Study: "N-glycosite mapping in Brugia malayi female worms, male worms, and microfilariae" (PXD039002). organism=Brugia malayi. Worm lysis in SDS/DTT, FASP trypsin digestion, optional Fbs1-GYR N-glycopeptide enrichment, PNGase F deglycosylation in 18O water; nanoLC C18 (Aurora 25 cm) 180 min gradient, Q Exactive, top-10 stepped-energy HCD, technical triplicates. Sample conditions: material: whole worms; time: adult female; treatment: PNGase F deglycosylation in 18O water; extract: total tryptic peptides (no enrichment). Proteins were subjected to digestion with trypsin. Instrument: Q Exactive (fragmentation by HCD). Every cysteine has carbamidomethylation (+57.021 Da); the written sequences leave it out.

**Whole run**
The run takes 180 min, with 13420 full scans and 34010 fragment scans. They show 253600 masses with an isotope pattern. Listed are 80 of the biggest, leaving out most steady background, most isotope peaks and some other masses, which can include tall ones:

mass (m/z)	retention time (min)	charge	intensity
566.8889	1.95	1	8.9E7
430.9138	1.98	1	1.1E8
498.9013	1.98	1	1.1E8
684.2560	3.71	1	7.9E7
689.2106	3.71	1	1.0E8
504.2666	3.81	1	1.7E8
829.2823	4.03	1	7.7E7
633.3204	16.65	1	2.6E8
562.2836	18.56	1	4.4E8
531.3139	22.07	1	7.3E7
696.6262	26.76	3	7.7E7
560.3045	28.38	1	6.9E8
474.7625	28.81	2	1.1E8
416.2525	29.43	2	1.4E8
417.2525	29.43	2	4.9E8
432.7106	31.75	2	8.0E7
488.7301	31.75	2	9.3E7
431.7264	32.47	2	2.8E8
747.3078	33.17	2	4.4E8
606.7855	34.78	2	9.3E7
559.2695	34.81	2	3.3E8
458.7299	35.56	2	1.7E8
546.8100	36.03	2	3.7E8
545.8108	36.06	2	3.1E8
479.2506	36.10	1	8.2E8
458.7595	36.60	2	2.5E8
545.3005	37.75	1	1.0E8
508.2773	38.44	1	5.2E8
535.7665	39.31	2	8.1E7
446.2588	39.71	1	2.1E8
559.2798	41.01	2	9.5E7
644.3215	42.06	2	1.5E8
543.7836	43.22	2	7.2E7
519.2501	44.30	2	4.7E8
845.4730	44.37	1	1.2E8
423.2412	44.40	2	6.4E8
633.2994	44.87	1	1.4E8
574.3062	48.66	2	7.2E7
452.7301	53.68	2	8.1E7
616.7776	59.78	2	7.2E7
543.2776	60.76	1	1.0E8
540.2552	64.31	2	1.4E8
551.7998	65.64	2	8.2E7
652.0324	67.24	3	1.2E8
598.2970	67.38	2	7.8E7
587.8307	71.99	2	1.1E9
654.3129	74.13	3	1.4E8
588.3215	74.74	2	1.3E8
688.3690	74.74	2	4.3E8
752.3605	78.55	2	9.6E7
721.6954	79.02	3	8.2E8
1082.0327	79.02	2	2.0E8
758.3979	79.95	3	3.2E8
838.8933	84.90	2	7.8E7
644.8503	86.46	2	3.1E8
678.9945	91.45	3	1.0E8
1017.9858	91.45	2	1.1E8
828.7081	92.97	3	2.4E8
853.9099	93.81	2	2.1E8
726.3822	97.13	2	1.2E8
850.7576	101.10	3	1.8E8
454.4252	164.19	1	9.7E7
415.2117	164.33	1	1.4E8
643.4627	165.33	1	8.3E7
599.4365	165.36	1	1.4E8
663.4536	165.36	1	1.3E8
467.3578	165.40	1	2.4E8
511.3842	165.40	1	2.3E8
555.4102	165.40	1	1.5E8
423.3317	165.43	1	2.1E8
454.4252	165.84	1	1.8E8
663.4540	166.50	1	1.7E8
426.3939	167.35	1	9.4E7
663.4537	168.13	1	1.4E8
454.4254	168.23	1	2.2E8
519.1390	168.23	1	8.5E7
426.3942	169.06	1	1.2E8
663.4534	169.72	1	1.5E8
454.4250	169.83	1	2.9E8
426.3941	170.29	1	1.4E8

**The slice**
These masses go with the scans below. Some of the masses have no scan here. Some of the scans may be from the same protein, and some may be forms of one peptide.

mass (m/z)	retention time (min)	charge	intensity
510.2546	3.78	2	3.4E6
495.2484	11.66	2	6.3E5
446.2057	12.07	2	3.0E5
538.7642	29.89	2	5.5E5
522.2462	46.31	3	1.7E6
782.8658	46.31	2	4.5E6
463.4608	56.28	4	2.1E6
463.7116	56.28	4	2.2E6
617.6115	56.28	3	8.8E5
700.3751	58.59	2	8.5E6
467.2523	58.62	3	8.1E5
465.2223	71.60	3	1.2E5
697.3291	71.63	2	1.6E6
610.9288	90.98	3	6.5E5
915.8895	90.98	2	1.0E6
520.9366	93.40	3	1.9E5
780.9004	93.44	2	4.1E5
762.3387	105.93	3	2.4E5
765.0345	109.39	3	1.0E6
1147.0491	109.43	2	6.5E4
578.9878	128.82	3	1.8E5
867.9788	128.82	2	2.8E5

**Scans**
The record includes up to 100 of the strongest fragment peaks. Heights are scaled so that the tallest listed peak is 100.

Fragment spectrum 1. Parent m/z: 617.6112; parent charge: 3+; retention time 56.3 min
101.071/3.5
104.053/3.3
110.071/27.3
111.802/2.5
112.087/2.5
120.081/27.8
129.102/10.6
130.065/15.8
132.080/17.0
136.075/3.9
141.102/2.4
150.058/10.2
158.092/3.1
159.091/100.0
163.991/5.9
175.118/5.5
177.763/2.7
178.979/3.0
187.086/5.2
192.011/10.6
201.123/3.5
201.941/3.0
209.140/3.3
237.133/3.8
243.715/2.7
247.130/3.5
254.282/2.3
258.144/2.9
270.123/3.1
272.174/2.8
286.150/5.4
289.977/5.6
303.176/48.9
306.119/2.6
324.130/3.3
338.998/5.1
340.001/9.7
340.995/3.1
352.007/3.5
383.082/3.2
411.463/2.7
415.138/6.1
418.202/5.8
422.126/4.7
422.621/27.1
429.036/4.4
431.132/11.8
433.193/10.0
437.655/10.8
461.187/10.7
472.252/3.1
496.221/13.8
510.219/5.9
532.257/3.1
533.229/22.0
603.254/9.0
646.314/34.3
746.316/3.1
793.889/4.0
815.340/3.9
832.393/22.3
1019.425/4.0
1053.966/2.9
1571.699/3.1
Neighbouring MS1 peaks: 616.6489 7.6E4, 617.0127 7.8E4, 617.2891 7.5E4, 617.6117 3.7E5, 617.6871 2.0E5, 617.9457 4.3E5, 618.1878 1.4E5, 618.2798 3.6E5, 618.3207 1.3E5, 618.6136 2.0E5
Explained peaks: imm Q 101.071, imm H 110.071, imm R-NH3 112.087, y1-NH3 158.092, imm W 159.091, y1 175.118, HV-CO internal 209.140, HV internal 237.133, y2-NH3 286.150, y2 303.176, b3-H2O 306.119, b3 324.130, y3 418.202, a4 433.193, b4 461.187, b9^2+ 510.219, y4 533.229, b10^2+ 603.254, y5 646.314, b7 746.316, b8-H2O 815.340, y6 832.393, b9 1019.425
Proposed peptide: GEHHVADSWWIDDQR
Certainty: 0.99
From: Major allergen (Bm7385, A0A4E9FMS9)

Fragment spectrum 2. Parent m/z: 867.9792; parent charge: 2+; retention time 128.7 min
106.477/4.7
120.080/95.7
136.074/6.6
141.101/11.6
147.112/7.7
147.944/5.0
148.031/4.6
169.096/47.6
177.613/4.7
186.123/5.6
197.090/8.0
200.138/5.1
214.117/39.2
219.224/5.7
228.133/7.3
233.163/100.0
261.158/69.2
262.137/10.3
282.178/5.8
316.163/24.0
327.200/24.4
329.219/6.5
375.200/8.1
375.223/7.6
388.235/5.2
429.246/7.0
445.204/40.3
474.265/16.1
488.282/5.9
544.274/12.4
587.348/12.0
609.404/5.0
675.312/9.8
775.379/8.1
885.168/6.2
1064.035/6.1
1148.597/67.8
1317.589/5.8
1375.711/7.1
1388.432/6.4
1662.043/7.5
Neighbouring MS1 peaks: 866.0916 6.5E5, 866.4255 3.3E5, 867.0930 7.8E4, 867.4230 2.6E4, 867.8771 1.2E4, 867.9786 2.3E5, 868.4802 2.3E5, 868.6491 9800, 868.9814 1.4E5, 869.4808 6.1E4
Explained peaks: imm F 120.080, PA-CO internal 141.101, y1 147.112, PA internal 169.096, VN-CO internal 186.123, NL-CO internal 200.138, VN internal 214.117, NL internal 228.133, a2 233.163, b2 261.158, y2 262.137, LPA internal 282.178, PAF internal 316.163, IVN internal 327.200, y3 375.223, LPAF internal 429.246, PAFE internal 445.204, b4 474.265, PAFEV internal 544.274, b5 587.348, PAFEVM internal 675.312, y10 1148.597, y12 1375.711
Proposed peptide: FIVNLPAFEVMVIDK
Certainty: 0.99
From: Proteasome subunit beta (Bma-pbs-4, A0A1P6BL35)

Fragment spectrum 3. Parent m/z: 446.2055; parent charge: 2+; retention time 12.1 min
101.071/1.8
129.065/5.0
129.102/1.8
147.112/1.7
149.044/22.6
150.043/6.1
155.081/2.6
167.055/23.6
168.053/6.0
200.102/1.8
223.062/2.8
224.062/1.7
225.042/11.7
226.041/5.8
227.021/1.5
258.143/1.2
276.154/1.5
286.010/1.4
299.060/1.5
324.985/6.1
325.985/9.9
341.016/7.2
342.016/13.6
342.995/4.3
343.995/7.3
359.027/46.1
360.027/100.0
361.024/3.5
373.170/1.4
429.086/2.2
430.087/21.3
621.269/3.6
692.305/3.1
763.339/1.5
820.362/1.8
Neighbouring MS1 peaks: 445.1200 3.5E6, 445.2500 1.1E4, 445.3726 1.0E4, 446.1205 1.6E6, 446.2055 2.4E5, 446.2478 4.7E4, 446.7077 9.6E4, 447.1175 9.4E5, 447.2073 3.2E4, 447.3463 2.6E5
Explained peaks: a2 101.071, b2 129.065, y1-H2O 129.102, y1 147.112, b3 200.102, y2-H2O 258.143, y2 276.154, y7-H2O^2+ 373.170, y5 621.269, y6 692.305, y7 763.339, y8 820.362
Proposed peptide: AGAATDEEK
Certainty: 0.90
From: Hypothetical 19.4 kDa protein ZC395.10 in chromosome III, putative (Bma-daf-41, A0A4E9FFC5)

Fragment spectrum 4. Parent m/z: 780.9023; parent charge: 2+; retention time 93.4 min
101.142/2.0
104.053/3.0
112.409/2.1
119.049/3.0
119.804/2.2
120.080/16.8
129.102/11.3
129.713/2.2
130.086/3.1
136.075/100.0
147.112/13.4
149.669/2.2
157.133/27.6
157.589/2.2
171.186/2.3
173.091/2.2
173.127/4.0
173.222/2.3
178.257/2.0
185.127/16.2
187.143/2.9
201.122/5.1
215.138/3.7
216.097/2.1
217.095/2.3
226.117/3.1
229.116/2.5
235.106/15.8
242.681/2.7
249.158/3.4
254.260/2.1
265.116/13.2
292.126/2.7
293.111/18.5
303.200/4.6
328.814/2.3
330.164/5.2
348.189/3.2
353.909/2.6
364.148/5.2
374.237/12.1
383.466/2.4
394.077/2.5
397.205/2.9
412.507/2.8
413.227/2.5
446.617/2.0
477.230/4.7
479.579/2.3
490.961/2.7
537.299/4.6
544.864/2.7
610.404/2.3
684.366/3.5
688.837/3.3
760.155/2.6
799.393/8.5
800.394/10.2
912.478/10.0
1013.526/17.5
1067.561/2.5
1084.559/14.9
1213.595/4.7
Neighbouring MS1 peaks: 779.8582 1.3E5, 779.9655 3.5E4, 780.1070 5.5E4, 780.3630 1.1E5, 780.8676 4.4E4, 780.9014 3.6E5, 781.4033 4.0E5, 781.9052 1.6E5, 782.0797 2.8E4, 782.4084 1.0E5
Explained peaks: imm F 120.080, y1-H2O 129.102, y1-NH3 130.086, imm Y 136.075, y1 147.112, a2 157.133, AT internal 173.091, b2 185.127, TL-CO internal 187.143, LD-CO internal 201.122, TL internal 215.138, LD internal 229.116, YA internal 235.106, YE-CO internal 265.116, YAG internal 292.126, YE internal 293.111, y3 303.200, TLD internal 330.164, b3 348.189, YEA internal 364.148, y4 374.237, b4 477.230, y5 537.299, y6 684.366, y12^2+ 688.837, y7 799.393, y8 912.478, y9 1013.526, y10 1084.559, y11 1213.595
Proposed peptide: ALYEATLDFYAGVK
Certainty: 0.99
From: Hypothetical 19.4 kDa protein ZC395.10 in chromosome III, putative (Bma-daf-41, A0A4E9FFC5)

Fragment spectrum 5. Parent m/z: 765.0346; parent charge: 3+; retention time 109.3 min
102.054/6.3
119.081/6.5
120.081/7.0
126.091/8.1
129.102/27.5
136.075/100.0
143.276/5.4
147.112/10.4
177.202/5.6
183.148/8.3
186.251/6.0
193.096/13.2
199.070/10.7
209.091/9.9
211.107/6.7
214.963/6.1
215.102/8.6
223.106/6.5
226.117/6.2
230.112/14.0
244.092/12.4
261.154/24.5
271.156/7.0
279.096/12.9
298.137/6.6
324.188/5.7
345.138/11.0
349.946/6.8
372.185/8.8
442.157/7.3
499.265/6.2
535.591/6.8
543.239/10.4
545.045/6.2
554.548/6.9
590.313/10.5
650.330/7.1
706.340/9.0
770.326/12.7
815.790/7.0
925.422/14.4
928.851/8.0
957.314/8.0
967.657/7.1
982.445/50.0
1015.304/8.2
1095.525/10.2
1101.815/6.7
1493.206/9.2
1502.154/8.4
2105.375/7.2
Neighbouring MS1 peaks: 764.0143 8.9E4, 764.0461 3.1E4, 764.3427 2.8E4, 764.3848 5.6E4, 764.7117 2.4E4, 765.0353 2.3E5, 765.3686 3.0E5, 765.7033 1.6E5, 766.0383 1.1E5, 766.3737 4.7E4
Explained peaks: imm E 102.054, y1-H2O 129.102, imm Y 136.075, y1 147.112, VD internal 215.102, b2 230.112, QD internal 244.092, y2 261.154, DY internal 279.096, b3 345.138, y3-H2O 372.185, DYY internal 442.157, y5 590.313, b6 770.326, y8 925.422, y9 982.445, y10 1095.525
Proposed peptide: TQDYYVVDTLIGGYDSIENK
Certainty: 0.90
From: Proteasome subunit beta (Bma-pbs-4, A0A1P6BL35)

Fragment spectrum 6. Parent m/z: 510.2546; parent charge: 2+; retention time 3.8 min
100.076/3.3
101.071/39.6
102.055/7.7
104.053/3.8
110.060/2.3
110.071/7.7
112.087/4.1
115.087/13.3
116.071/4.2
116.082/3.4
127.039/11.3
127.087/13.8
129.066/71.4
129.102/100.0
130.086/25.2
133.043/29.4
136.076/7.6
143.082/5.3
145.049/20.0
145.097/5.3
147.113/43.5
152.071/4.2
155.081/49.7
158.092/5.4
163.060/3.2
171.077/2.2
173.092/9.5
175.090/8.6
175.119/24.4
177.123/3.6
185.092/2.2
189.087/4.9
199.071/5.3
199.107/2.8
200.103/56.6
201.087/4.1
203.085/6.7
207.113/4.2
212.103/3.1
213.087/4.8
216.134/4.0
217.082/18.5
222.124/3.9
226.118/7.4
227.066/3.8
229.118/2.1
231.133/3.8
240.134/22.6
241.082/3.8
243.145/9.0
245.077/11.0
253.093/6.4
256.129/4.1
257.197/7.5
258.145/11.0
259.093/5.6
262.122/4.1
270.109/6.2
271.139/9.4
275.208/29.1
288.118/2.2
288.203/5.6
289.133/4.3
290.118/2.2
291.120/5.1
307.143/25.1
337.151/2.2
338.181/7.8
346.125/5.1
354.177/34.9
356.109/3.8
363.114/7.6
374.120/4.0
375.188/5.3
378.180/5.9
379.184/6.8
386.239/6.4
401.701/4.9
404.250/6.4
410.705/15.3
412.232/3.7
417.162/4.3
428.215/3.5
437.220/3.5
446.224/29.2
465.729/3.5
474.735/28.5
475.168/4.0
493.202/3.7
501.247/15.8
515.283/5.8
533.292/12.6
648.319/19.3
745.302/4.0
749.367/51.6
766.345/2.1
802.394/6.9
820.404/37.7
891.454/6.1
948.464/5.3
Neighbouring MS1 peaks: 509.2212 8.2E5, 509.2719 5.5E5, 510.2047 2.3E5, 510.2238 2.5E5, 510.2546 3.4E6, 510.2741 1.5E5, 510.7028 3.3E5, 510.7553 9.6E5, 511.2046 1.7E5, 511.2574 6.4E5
Relative to scan 3, the neutral mass is about 128.10 Da heavier. Recurring here: that scan's b2, b3 and y1. Moved by the same mass: scan 3's y2 to 404.250 (y3 here), y5 to 749.367 (y6 here), y6 to 820.404 (y7 here), y8 to 948.464 (y9 here).
Explained peaks: a2 101.071, imm E 102.055, AA-CO internal 115.087, b2 129.066, y1-H2O 129.102, y1-NH3 130.086, AA internal 143.082, AT-CO internal 145.097, y1 147.113, AT-H2O internal 155.081, AT internal 173.092, TD-CO internal 189.087, TD-H2O internal 199.071, b3 200.103, TD internal 217.082, DE-H2O internal 227.066, EK-H2O internal 240.134, EE-H2O internal 241.082, a4 243.145, DE internal 245.077, y2-H2O 257.197, EK internal 258.145, EE internal 259.093, ATD-H2O internal 270.109, b4 271.139, y2 275.208, ATD internal 288.118, TDE internal 346.125, b5-H2O 354.177, DEE-H2O internal 356.109, DEE internal 374.120, y6^2+ 375.188, y3-H2O 386.239, y7-H2O^2+ 401.701, y3 404.250, y7^2+ 410.705, ATDE internal 417.162, y8-H2O^2+ 437.220, y8^2+ 446.224, y9-H2O^2+ 465.729, y9^2+ 474.735, TDEE internal 475.168, prec-H2O^2+ 501.247, y4-H2O 515.283, y4 533.292, y5 648.319, b8 745.302, y6 749.367, y7-H2O 802.394, y7 820.404, y9 948.464
Proposed peptide: AGAATDEEKK
Certainty: 0.99
From: Hypothetical 19.4 kDa protein ZC395.10 in chromosome III, putative (Bma-daf-41, A0A4E9FFC5)

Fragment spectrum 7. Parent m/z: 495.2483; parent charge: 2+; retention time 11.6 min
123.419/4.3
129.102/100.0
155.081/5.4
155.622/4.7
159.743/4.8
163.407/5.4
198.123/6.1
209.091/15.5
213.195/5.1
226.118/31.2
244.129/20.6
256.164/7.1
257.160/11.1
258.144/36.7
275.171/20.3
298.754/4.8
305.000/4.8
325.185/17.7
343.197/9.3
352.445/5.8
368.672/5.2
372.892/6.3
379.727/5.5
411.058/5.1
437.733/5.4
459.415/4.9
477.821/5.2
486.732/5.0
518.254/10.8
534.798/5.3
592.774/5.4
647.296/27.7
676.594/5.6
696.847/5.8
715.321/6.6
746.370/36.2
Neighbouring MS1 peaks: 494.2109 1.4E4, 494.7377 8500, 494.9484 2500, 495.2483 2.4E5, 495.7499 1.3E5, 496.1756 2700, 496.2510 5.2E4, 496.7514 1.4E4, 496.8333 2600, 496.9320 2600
Explained peaks: y1-H2O 129.102, b2-H2O 226.118, b2 244.129, y2-H2O 257.160, y2-NH3 258.144, y2 275.171, b3-H2O 325.185, b3 343.197, y8^2+ 437.733, prec-NH3^2+ 486.732, y5 518.254, y6 647.296, b7 715.321, y7 746.370
Proposed peptide: DKVEAGDQK
Certainty: 0.99
From: Hypothetical 19.4 kDa protein ZC395.10 in chromosome III, putative (Bma-daf-41, A0A4E9FFC5)

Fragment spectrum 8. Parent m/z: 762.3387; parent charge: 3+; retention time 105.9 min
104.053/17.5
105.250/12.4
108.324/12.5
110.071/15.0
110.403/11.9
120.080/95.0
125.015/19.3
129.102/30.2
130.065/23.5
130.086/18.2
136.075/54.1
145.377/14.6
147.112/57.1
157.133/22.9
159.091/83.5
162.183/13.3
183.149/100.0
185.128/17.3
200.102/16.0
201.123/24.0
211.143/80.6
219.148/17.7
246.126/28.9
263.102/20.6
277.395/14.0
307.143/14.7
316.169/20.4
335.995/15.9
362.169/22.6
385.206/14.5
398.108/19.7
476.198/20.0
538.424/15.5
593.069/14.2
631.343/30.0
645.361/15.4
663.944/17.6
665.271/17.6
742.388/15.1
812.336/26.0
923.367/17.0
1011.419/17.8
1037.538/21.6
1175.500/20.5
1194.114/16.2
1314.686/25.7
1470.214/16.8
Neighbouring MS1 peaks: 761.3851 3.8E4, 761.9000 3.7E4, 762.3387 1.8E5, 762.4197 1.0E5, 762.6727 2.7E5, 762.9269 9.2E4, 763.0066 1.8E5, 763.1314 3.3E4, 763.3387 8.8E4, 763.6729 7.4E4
Explained peaks: imm M 104.053, imm F 120.080, y1-H2O 129.102, y1-NH3 130.086, y1 147.112, a2 157.133, imm W 159.091, b2 185.128, y2 307.143, b3 316.169, y3-NH3 476.198, y5 665.271, y6 812.336, y7-NH3 923.367, y8 1011.419, b11 1175.500
Proposed peptide: LAMICIGEDGDVAQFGDWCK
Certainty: 0.90
From: Proteasome subunit beta (Bma-pbs-4, A0A1P6BL35)

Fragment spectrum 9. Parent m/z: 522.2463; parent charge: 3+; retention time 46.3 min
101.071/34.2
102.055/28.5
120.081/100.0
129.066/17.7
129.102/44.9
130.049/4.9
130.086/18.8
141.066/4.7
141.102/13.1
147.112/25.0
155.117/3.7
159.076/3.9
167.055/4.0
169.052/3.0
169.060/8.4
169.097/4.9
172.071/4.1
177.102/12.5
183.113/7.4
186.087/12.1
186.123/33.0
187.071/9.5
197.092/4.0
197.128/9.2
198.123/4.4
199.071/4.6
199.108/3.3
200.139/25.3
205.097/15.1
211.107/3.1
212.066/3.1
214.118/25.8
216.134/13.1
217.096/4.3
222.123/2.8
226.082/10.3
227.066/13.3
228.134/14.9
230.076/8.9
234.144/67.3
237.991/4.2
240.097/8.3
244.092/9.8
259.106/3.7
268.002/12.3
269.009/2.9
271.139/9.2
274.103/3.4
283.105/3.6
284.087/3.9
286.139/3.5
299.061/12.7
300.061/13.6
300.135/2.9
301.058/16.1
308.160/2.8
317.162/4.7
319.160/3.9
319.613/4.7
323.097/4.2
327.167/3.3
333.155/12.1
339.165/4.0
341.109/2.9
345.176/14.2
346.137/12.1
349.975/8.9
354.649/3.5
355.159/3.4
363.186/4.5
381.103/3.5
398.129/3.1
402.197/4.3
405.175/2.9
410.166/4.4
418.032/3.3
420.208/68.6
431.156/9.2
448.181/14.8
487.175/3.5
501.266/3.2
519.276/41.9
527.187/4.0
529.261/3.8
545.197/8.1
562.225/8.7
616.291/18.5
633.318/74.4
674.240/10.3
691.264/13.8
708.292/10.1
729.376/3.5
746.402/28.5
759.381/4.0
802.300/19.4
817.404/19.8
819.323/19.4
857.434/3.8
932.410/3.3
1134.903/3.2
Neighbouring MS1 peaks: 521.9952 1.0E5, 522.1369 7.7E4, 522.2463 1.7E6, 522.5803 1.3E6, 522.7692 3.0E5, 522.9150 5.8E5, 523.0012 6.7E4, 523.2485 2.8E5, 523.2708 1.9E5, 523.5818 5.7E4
Explained peaks: imm Q 101.071, imm E 102.055, imm F 120.081, y1-H2O 129.102, y1-NH3 130.086, y1 147.112, GE-CO internal 159.076, GE-H2O internal 169.060, a2 177.102, GQ internal 186.087, NV-CO internal 186.123, GE internal 187.071, IN-CO internal 200.139, b2 205.097, NV internal 214.118, y2-H2O 216.134, IN internal 228.134, DN internal 230.076, y2 234.144, QD internal 244.092, NVG internal 271.139, GES internal 274.103, VGE internal 286.139, y6-H2O^2+ 308.160, y6^2+ 317.162, b3 333.155, y3-H2O 345.176, y3 363.186, y4-H2O 402.197, y4 420.208, b4-NH3 431.156, b4 448.181, QDNE internal 487.175, y5-H2O 501.266, y5 519.276, b5-NH3 545.197, b5 562.225, y6-NH3 616.291, y6 633.318, b6-NH3 674.240, b6 691.264, y7-NH3 729.376, y7 746.402, b7-NH3 802.300, b7 819.323, y8-NH3 857.434, b8 932.410
Proposed peptide: FGQDNEQINVGESK
Certainty: 0.99
From: Major allergen (Bm7385, A0A4E9FMS9)

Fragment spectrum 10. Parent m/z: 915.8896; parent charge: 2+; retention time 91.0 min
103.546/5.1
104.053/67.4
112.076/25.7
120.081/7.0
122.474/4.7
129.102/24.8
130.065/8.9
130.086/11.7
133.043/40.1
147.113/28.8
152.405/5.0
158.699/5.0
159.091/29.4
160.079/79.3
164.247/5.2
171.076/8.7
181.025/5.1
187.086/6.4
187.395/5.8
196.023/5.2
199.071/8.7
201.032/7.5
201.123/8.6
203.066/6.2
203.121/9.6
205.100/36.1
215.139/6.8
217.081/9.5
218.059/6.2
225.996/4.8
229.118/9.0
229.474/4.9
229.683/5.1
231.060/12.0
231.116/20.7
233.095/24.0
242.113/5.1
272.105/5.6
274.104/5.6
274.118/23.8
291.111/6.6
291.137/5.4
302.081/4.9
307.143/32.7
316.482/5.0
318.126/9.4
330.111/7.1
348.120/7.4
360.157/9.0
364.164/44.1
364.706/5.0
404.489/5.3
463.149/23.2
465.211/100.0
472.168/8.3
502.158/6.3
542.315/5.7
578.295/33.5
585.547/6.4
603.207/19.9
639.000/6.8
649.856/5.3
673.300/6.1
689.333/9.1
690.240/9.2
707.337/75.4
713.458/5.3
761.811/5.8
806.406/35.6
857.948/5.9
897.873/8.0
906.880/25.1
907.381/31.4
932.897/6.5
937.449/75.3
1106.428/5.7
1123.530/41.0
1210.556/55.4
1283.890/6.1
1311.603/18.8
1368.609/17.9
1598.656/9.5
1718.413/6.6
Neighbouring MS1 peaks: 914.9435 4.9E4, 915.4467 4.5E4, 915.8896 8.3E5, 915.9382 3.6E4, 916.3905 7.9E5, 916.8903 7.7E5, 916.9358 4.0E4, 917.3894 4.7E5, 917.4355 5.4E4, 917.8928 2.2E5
Explained peaks: imm M 104.053, y1-H2O 129.102, y1-NH3 130.086, imm C(cam) 133.043, y1 147.113, imm W 159.091, TD-H2O internal 199.071, VE-CO internal 201.123, DD-CO internal 203.066, MV-CO internal 203.121, a2 205.100, IT internal 215.139, TD internal 217.081, GC internal 218.059, VE internal 229.118, DD internal 231.060, MV internal 231.116, b2 233.095, DGT internal 274.104, SW internal 274.118, y2 307.143, WM internal 318.126, b3-H2O 330.111, b3 348.120, MVE internal 360.157, y3 364.164, b4 463.149, y4 465.211, b5-H2O 502.158, y5 578.295, b6-H2O 603.207, y6-H2O 689.333, b7-H2O 690.240, y6 707.337, y7 806.406, prec-H2O^2+ 906.880, prec-NH3^2+ 907.381, y8 937.449, b10-H2O 1106.428, y9 1123.530, y10 1210.556, y11 1311.603
Proposed peptide: MTDDGTSWMVEITGCK
Certainty: 0.99
From: Major allergen (Bm7385, A0A4E9FMS9)

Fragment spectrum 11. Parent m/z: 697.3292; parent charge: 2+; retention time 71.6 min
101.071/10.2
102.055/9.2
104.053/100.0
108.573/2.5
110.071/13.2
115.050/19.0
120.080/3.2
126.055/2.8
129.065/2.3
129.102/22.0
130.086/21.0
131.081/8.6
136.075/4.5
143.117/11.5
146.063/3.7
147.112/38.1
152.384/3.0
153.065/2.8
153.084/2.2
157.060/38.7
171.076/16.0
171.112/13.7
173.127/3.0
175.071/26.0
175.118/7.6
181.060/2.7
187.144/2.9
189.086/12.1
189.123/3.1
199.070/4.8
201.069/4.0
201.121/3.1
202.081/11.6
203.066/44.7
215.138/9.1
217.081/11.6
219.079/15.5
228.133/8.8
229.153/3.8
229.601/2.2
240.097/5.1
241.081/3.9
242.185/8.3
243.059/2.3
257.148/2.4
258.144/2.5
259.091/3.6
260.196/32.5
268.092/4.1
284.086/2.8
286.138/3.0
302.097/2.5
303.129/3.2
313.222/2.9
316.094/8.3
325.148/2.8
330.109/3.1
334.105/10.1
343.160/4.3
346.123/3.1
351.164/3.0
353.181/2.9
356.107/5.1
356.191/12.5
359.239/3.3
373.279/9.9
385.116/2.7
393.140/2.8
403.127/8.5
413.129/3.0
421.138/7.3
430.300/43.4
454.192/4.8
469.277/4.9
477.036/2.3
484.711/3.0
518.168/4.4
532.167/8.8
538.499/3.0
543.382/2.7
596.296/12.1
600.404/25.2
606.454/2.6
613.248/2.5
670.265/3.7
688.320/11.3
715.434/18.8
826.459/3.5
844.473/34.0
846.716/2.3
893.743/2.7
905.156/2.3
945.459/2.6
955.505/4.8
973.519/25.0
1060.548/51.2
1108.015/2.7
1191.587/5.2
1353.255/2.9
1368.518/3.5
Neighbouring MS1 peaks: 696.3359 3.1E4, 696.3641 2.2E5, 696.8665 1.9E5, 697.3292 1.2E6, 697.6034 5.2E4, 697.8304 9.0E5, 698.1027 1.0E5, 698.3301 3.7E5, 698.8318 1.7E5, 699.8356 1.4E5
Explained peaks: imm E 102.055, imm M 104.053, y1-H2O 129.102, y1-NH3 130.086, GI-CO internal 143.117, y1 147.112, GI internal 171.112, a2 175.071, SE-CO internal 189.086, SE-H2O internal 199.070, MS-H2O internal 201.069, b2 203.066, SE internal 217.081, MS internal 219.079, GIG internal 228.133, EE-H2O internal 241.081, y2-H2O 242.185, EE internal 259.091, y2 260.196, EDG-H2O internal 284.086, DGI internal 286.138, EDG internal 302.097, b3-H2O 316.094, b3 334.105, DGIG internal 343.160, SEE internal 346.123, y3 373.279, a4 393.140, b4-H2O 403.127, b4 421.138, y4 430.300, b5-H2O 532.167, y5 543.382, y11^2+ 596.296, y6 600.404, prec-H2O^2+ 688.320, y7 715.434, y8-H2O 826.459, y8 844.473, y9-H2O 955.505, y9 973.519, y10 1060.548, y11 1191.587
Proposed peptide: SDMSEEDGIGLLK
Certainty: 0.99
From: Proteasome subunit beta (Bma-pbs-4, A0A1P6BL35)

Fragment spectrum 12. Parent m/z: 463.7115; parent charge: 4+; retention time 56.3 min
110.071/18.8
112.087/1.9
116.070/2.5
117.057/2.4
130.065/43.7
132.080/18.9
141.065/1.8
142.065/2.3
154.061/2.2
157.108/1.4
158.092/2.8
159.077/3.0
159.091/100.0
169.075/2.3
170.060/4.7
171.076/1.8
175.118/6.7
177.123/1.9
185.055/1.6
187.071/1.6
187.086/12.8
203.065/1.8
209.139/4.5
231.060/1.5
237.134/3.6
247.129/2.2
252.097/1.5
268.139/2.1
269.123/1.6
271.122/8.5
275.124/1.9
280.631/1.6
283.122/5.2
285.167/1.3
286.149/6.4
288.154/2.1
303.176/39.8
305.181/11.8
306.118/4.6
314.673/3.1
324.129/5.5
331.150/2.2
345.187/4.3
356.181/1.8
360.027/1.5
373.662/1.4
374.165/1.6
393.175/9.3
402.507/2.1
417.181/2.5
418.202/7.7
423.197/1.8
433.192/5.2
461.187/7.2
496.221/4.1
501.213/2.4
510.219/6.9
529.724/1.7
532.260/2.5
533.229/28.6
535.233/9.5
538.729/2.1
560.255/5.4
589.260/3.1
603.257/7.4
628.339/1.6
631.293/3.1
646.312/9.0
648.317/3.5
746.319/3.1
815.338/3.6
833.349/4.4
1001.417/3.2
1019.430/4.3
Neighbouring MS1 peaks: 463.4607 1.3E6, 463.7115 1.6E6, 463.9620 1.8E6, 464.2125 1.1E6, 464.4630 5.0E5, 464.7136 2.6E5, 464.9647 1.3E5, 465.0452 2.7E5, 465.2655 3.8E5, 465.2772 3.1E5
Explained peaks: imm H 110.071, imm R-NH3 112.087, y1-H2O 157.108, y1-NH3 158.092, a2 159.077, imm W 159.091, y1 175.118, DS-H2O internal 185.055, b2 187.071, DS internal 203.065, HV-CO internal 209.139, DD internal 231.060, HV internal 237.134, HH-CO internal 247.129, HH internal 275.124, b5^2+ 280.631, y2-H2O 285.167, y2-NH3 286.149, y2 303.176, b3-H2O 306.118, b3 324.129, b7^2+ 373.662, b7^2+ isotope 374.165, b10^3+ 402.507, b8^2+ 417.181, y3 418.202, HVAD internal 423.197, a4 433.192, b4 461.187, b9-H2O^2+ 501.213, b9^2+ 510.219, a5 532.260, y4 533.229, b5 560.255, b10^2+ 603.257, b6 631.293, y5 646.312, b7 746.319, b8-H2O 815.338, b8 833.349, b9-H2O 1001.417, b9 1019.430
Proposed peptide: GEHHVADSWWIDDQR isolated at M+1
Certainty: 0.99
From: Major allergen (Bm7385, A0A4E9FMS9)

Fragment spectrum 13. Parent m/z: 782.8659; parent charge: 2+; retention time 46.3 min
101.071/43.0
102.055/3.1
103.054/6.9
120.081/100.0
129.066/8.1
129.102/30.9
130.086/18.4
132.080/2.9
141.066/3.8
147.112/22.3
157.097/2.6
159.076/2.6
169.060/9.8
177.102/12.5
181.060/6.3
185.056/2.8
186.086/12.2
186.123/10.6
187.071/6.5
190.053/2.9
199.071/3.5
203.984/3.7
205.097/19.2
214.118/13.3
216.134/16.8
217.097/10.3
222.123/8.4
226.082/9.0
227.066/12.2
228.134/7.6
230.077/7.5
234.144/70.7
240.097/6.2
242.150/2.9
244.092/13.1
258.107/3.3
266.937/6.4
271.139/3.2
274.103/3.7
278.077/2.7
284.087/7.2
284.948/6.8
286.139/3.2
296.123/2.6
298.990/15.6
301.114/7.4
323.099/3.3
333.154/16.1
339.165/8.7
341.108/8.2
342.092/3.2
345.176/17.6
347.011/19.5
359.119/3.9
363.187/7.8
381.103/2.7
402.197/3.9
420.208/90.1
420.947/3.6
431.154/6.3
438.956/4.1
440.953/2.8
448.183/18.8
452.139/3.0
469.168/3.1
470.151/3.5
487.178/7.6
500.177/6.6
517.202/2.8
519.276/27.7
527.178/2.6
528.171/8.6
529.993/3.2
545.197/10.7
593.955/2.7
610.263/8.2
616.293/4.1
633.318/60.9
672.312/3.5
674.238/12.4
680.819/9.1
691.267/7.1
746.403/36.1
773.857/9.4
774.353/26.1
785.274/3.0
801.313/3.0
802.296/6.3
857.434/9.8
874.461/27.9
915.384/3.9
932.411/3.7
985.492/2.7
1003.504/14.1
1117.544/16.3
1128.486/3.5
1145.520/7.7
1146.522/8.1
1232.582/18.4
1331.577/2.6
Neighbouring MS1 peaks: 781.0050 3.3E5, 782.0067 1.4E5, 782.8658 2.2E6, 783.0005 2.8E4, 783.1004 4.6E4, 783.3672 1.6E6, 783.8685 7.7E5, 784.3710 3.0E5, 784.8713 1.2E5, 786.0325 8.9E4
Same neutral mass as scan 9, at another charge and at about the same time. Shared peaks include that scan's b8, y1, y2, y3, y4, y5, y6 and y7.
Explained peaks: imm Q 101.071, imm E 102.055, imm F 120.081, y1-H2O 129.102, y1-NH3 130.086, y1 147.112, VG internal 157.097, GE-CO internal 159.076, GE-H2O internal 169.060, a2 177.102, GQ internal 186.086, NV-CO internal 186.123, GE internal 187.071, b2 205.097, NV internal 214.118, y2-H2O 216.134, IN internal 228.134, DN internal 230.077, y2 234.144, EQ-H2O internal 240.097, QI internal 242.150, QD internal 244.092, EQ internal 258.107, NVG internal 271.139, GES internal 274.103, VGE internal 286.139, GQD internal 301.114, b3 333.154, DNE-H2O internal 341.108, y3-H2O 345.176, DNE internal 359.119, y3 363.187, y4-H2O 402.197, y4 420.208, b4-NH3 431.154, b4 448.183, QDNE internal 487.178, y5 519.276, b5-NH3 545.197, y6-NH3 616.293, y6 633.318, y12-NH3^2+ 672.312, b6-NH3 674.238, y12^2+ 680.819, b6 691.267, y7 746.403, prec-H2O^2+ 773.857, prec-NH3^2+ 774.353, b7-H2O 801.313, b7-NH3 802.296, y8-NH3 857.434, y8 874.461, b8-NH3 915.384, b8 932.411, y9-H2O 985.492, y9 1003.504, y10 1117.544, b10-NH3 1128.486, b10 1145.520, b10 isotope 1146.522, y11 1232.582, b12 1331.577
Proposed peptide: FGQDNEQINVGESK
Certainty: 0.99
From: Major allergen (Bm7385, A0A4E9FMS9)

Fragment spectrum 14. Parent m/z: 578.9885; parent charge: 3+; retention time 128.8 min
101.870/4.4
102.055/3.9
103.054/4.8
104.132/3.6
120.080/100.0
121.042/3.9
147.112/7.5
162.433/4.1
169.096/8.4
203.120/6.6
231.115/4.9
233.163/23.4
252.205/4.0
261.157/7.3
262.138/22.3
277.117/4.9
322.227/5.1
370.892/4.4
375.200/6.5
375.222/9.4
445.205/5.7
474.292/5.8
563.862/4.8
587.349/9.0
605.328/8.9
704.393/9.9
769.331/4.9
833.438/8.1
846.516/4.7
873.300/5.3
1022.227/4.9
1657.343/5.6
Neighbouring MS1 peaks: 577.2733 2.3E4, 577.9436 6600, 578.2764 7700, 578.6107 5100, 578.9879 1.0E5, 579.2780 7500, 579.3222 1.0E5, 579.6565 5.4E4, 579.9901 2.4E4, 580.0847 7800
Same neutral mass as scan 2, at another charge and at about the same time. Recurring here: scan 2's b2, b5, y1, y2 and y3.
Explained peaks: imm E 102.055, imm F 120.080, y1 147.112, PA internal 169.096, VM-CO internal 203.120, VM internal 231.115, a2 233.163, b2 261.157, y2 262.138, FE internal 277.117, y3 375.222, PAFE internal 445.205, y4 474.292, b5 587.349, y5 605.328, y6 704.393, y7 833.438
Proposed peptide: FIVNLPAFEVMVIDK
Certainty: 0.99
From: Proteasome subunit beta (Bma-pbs-4, A0A1P6BL35)

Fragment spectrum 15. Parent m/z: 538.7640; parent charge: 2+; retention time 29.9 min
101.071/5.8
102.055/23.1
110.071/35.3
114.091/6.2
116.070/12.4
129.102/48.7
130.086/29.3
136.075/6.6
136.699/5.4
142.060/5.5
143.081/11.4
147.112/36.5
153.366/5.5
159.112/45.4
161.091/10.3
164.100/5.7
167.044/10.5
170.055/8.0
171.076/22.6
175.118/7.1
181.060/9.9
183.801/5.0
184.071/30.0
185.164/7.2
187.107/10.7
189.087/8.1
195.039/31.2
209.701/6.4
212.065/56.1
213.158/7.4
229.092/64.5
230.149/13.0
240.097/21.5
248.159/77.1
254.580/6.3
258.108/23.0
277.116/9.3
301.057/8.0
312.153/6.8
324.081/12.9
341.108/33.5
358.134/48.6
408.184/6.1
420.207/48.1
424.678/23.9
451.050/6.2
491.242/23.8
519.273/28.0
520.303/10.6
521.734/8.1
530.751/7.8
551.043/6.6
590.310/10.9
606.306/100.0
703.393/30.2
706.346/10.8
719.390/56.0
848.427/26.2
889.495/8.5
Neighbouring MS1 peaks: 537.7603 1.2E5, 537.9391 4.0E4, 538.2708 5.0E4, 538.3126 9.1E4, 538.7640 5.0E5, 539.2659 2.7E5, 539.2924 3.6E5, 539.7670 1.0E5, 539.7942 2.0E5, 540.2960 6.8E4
Explained peaks: imm E 102.055, y1-H2O 129.102, y1-NH3 130.086, y1 147.112, SV-CO internal 159.112, SV internal 187.107, b2-NH3 212.065, b2 229.092, y2-H2O 230.149, y2 248.159, b3-NH3 341.108, b3 358.134, y4 420.207, y5 519.273, y6 606.306, y7 719.390, y8 848.427
Proposed peptide: NNEISVGDTK
Certainty: 0.99
From: Major allergen (Bm7385, A0A4E9FMS9)

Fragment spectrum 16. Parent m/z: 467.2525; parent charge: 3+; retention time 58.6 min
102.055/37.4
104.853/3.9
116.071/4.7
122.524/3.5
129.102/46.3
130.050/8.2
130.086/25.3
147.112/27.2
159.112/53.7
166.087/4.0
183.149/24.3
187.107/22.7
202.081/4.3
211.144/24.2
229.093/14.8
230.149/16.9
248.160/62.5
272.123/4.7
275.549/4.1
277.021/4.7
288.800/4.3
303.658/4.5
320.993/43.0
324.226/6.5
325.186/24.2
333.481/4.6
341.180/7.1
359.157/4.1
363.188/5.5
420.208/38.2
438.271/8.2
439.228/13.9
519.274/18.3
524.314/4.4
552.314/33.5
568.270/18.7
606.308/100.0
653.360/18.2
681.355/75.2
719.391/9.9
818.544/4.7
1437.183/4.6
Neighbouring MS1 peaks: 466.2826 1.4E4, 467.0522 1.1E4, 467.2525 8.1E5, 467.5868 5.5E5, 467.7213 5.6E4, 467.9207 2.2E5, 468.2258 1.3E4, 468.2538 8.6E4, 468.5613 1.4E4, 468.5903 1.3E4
Against scan 15, the neutral mass is about 323.22 Da heavier. The peaks in common include scan 15's y1, y2, y4, y5, y6 and y7. Moved by the same mass: that scan's b2 to 552.314 (b5 here), b3 to 681.355 (b6 here).
Explained peaks: imm E 102.055, y2-NH3^2+ 116.071, y1-H2O 129.102, y1-NH3 130.086, y1 147.112, SV-CO internal 159.112, a2 183.149, SV internal 187.107, b2 211.144, NN internal 229.093, y2-H2O 230.149, y2 248.160, VGD internal 272.123, y6^2+ 303.658, b3 324.226, PLN internal 325.186, SVGD internal 359.157, y3 363.188, y4 420.208, b4 438.271, PLNN internal 439.228, y5 519.274, a5 524.314, b5 552.314, PLNNE internal 568.270, y6 606.308, a6 653.360, b6 681.355, y7 719.391
Proposed peptide: IPLNNEISVGDTK
Certainty: 0.99
From: Major allergen (Bm7385, A0A4E9FMS9)

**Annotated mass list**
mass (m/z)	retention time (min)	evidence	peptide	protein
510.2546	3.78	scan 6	AGAATDEEKK	Bma-daf-41
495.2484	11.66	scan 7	DKVEAGDQK	Bma-daf-41
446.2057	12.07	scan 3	AGAATDEEK	Bma-daf-41
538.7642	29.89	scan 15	NNEISVGDTK	Major allergen (A0A4E9FMS9)
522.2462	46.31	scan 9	FGQDNEQINVGESK	Major allergen (A0A4E9FMS9)
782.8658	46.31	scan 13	FGQDNEQINVGESK	Major allergen (A0A4E9FMS9)
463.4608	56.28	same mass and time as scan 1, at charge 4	GEHHVADSWWIDDQR	Major allergen (A0A4E9FMS9)
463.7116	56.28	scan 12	GEHHVADSWWIDDQR isolated at M+1	Major allergen (A0A4E9FMS9)
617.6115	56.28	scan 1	GEHHVADSWWIDDQR	Major allergen (A0A4E9FMS9)
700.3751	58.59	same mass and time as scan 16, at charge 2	IPLNNEISVGDTK	Major allergen (A0A4E9FMS9)
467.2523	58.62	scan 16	IPLNNEISVGDTK	Major allergen (A0A4E9FMS9)
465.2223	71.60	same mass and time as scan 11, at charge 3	SDMSEEDGIGLLK	Bma-pbs-4
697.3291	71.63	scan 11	SDMSEEDGIGLLK	Bma-pbs-4
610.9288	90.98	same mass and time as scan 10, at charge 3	MTDDGTSWMVEITGCK	Major allergen (A0A4E9FMS9)
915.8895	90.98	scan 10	MTDDGTSWMVEITGCK	Major allergen (A0A4E9FMS9)
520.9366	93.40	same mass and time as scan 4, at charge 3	ALYEATLDFYAGVK	Bma-daf-41
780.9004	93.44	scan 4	ALYEATLDFYAGVK	Bma-daf-41
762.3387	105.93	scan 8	LAMICIGEDGDVAQFGDWCK	Bma-pbs-4
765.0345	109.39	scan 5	TQDYYVVDTLIGGYDSIENK	Bma-pbs-4
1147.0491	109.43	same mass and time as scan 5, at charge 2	TQDYYVVDTLIGGYDSIENK	Bma-pbs-4
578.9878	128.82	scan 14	FIVNLPAFEVMVIDK	Bma-pbs-4
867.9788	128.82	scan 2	FIVNLPAFEVMVIDK	Bma-pbs-4

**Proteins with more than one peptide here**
- Scans 1, 9, 10, 12, 13, 15 and 16: 5 peptides of Major allergen (Bm7385, A0A4E9FMS9). These scans cover residues 43-58, 130-143, 184-198 and 222-234 of its 257 residues.
- Scans 2, 5, 8, 11 and 14: 4 peptides of Proteasome subunit beta (Bma-pbs-4, A0A1P6BL35). These scans cover residues 46-65, 98-117, 155-167 and 177-191 of its 202 residues.
- Scans 3, 4, 6 and 7: 4 peptides of Hypothetical 19.4 kDa protein ZC395.10 in chromosome III, putative (Bma-daf-41, A0A4E9FFC5). These scans cover residues 53-66 and 171-189 of its 196 residues.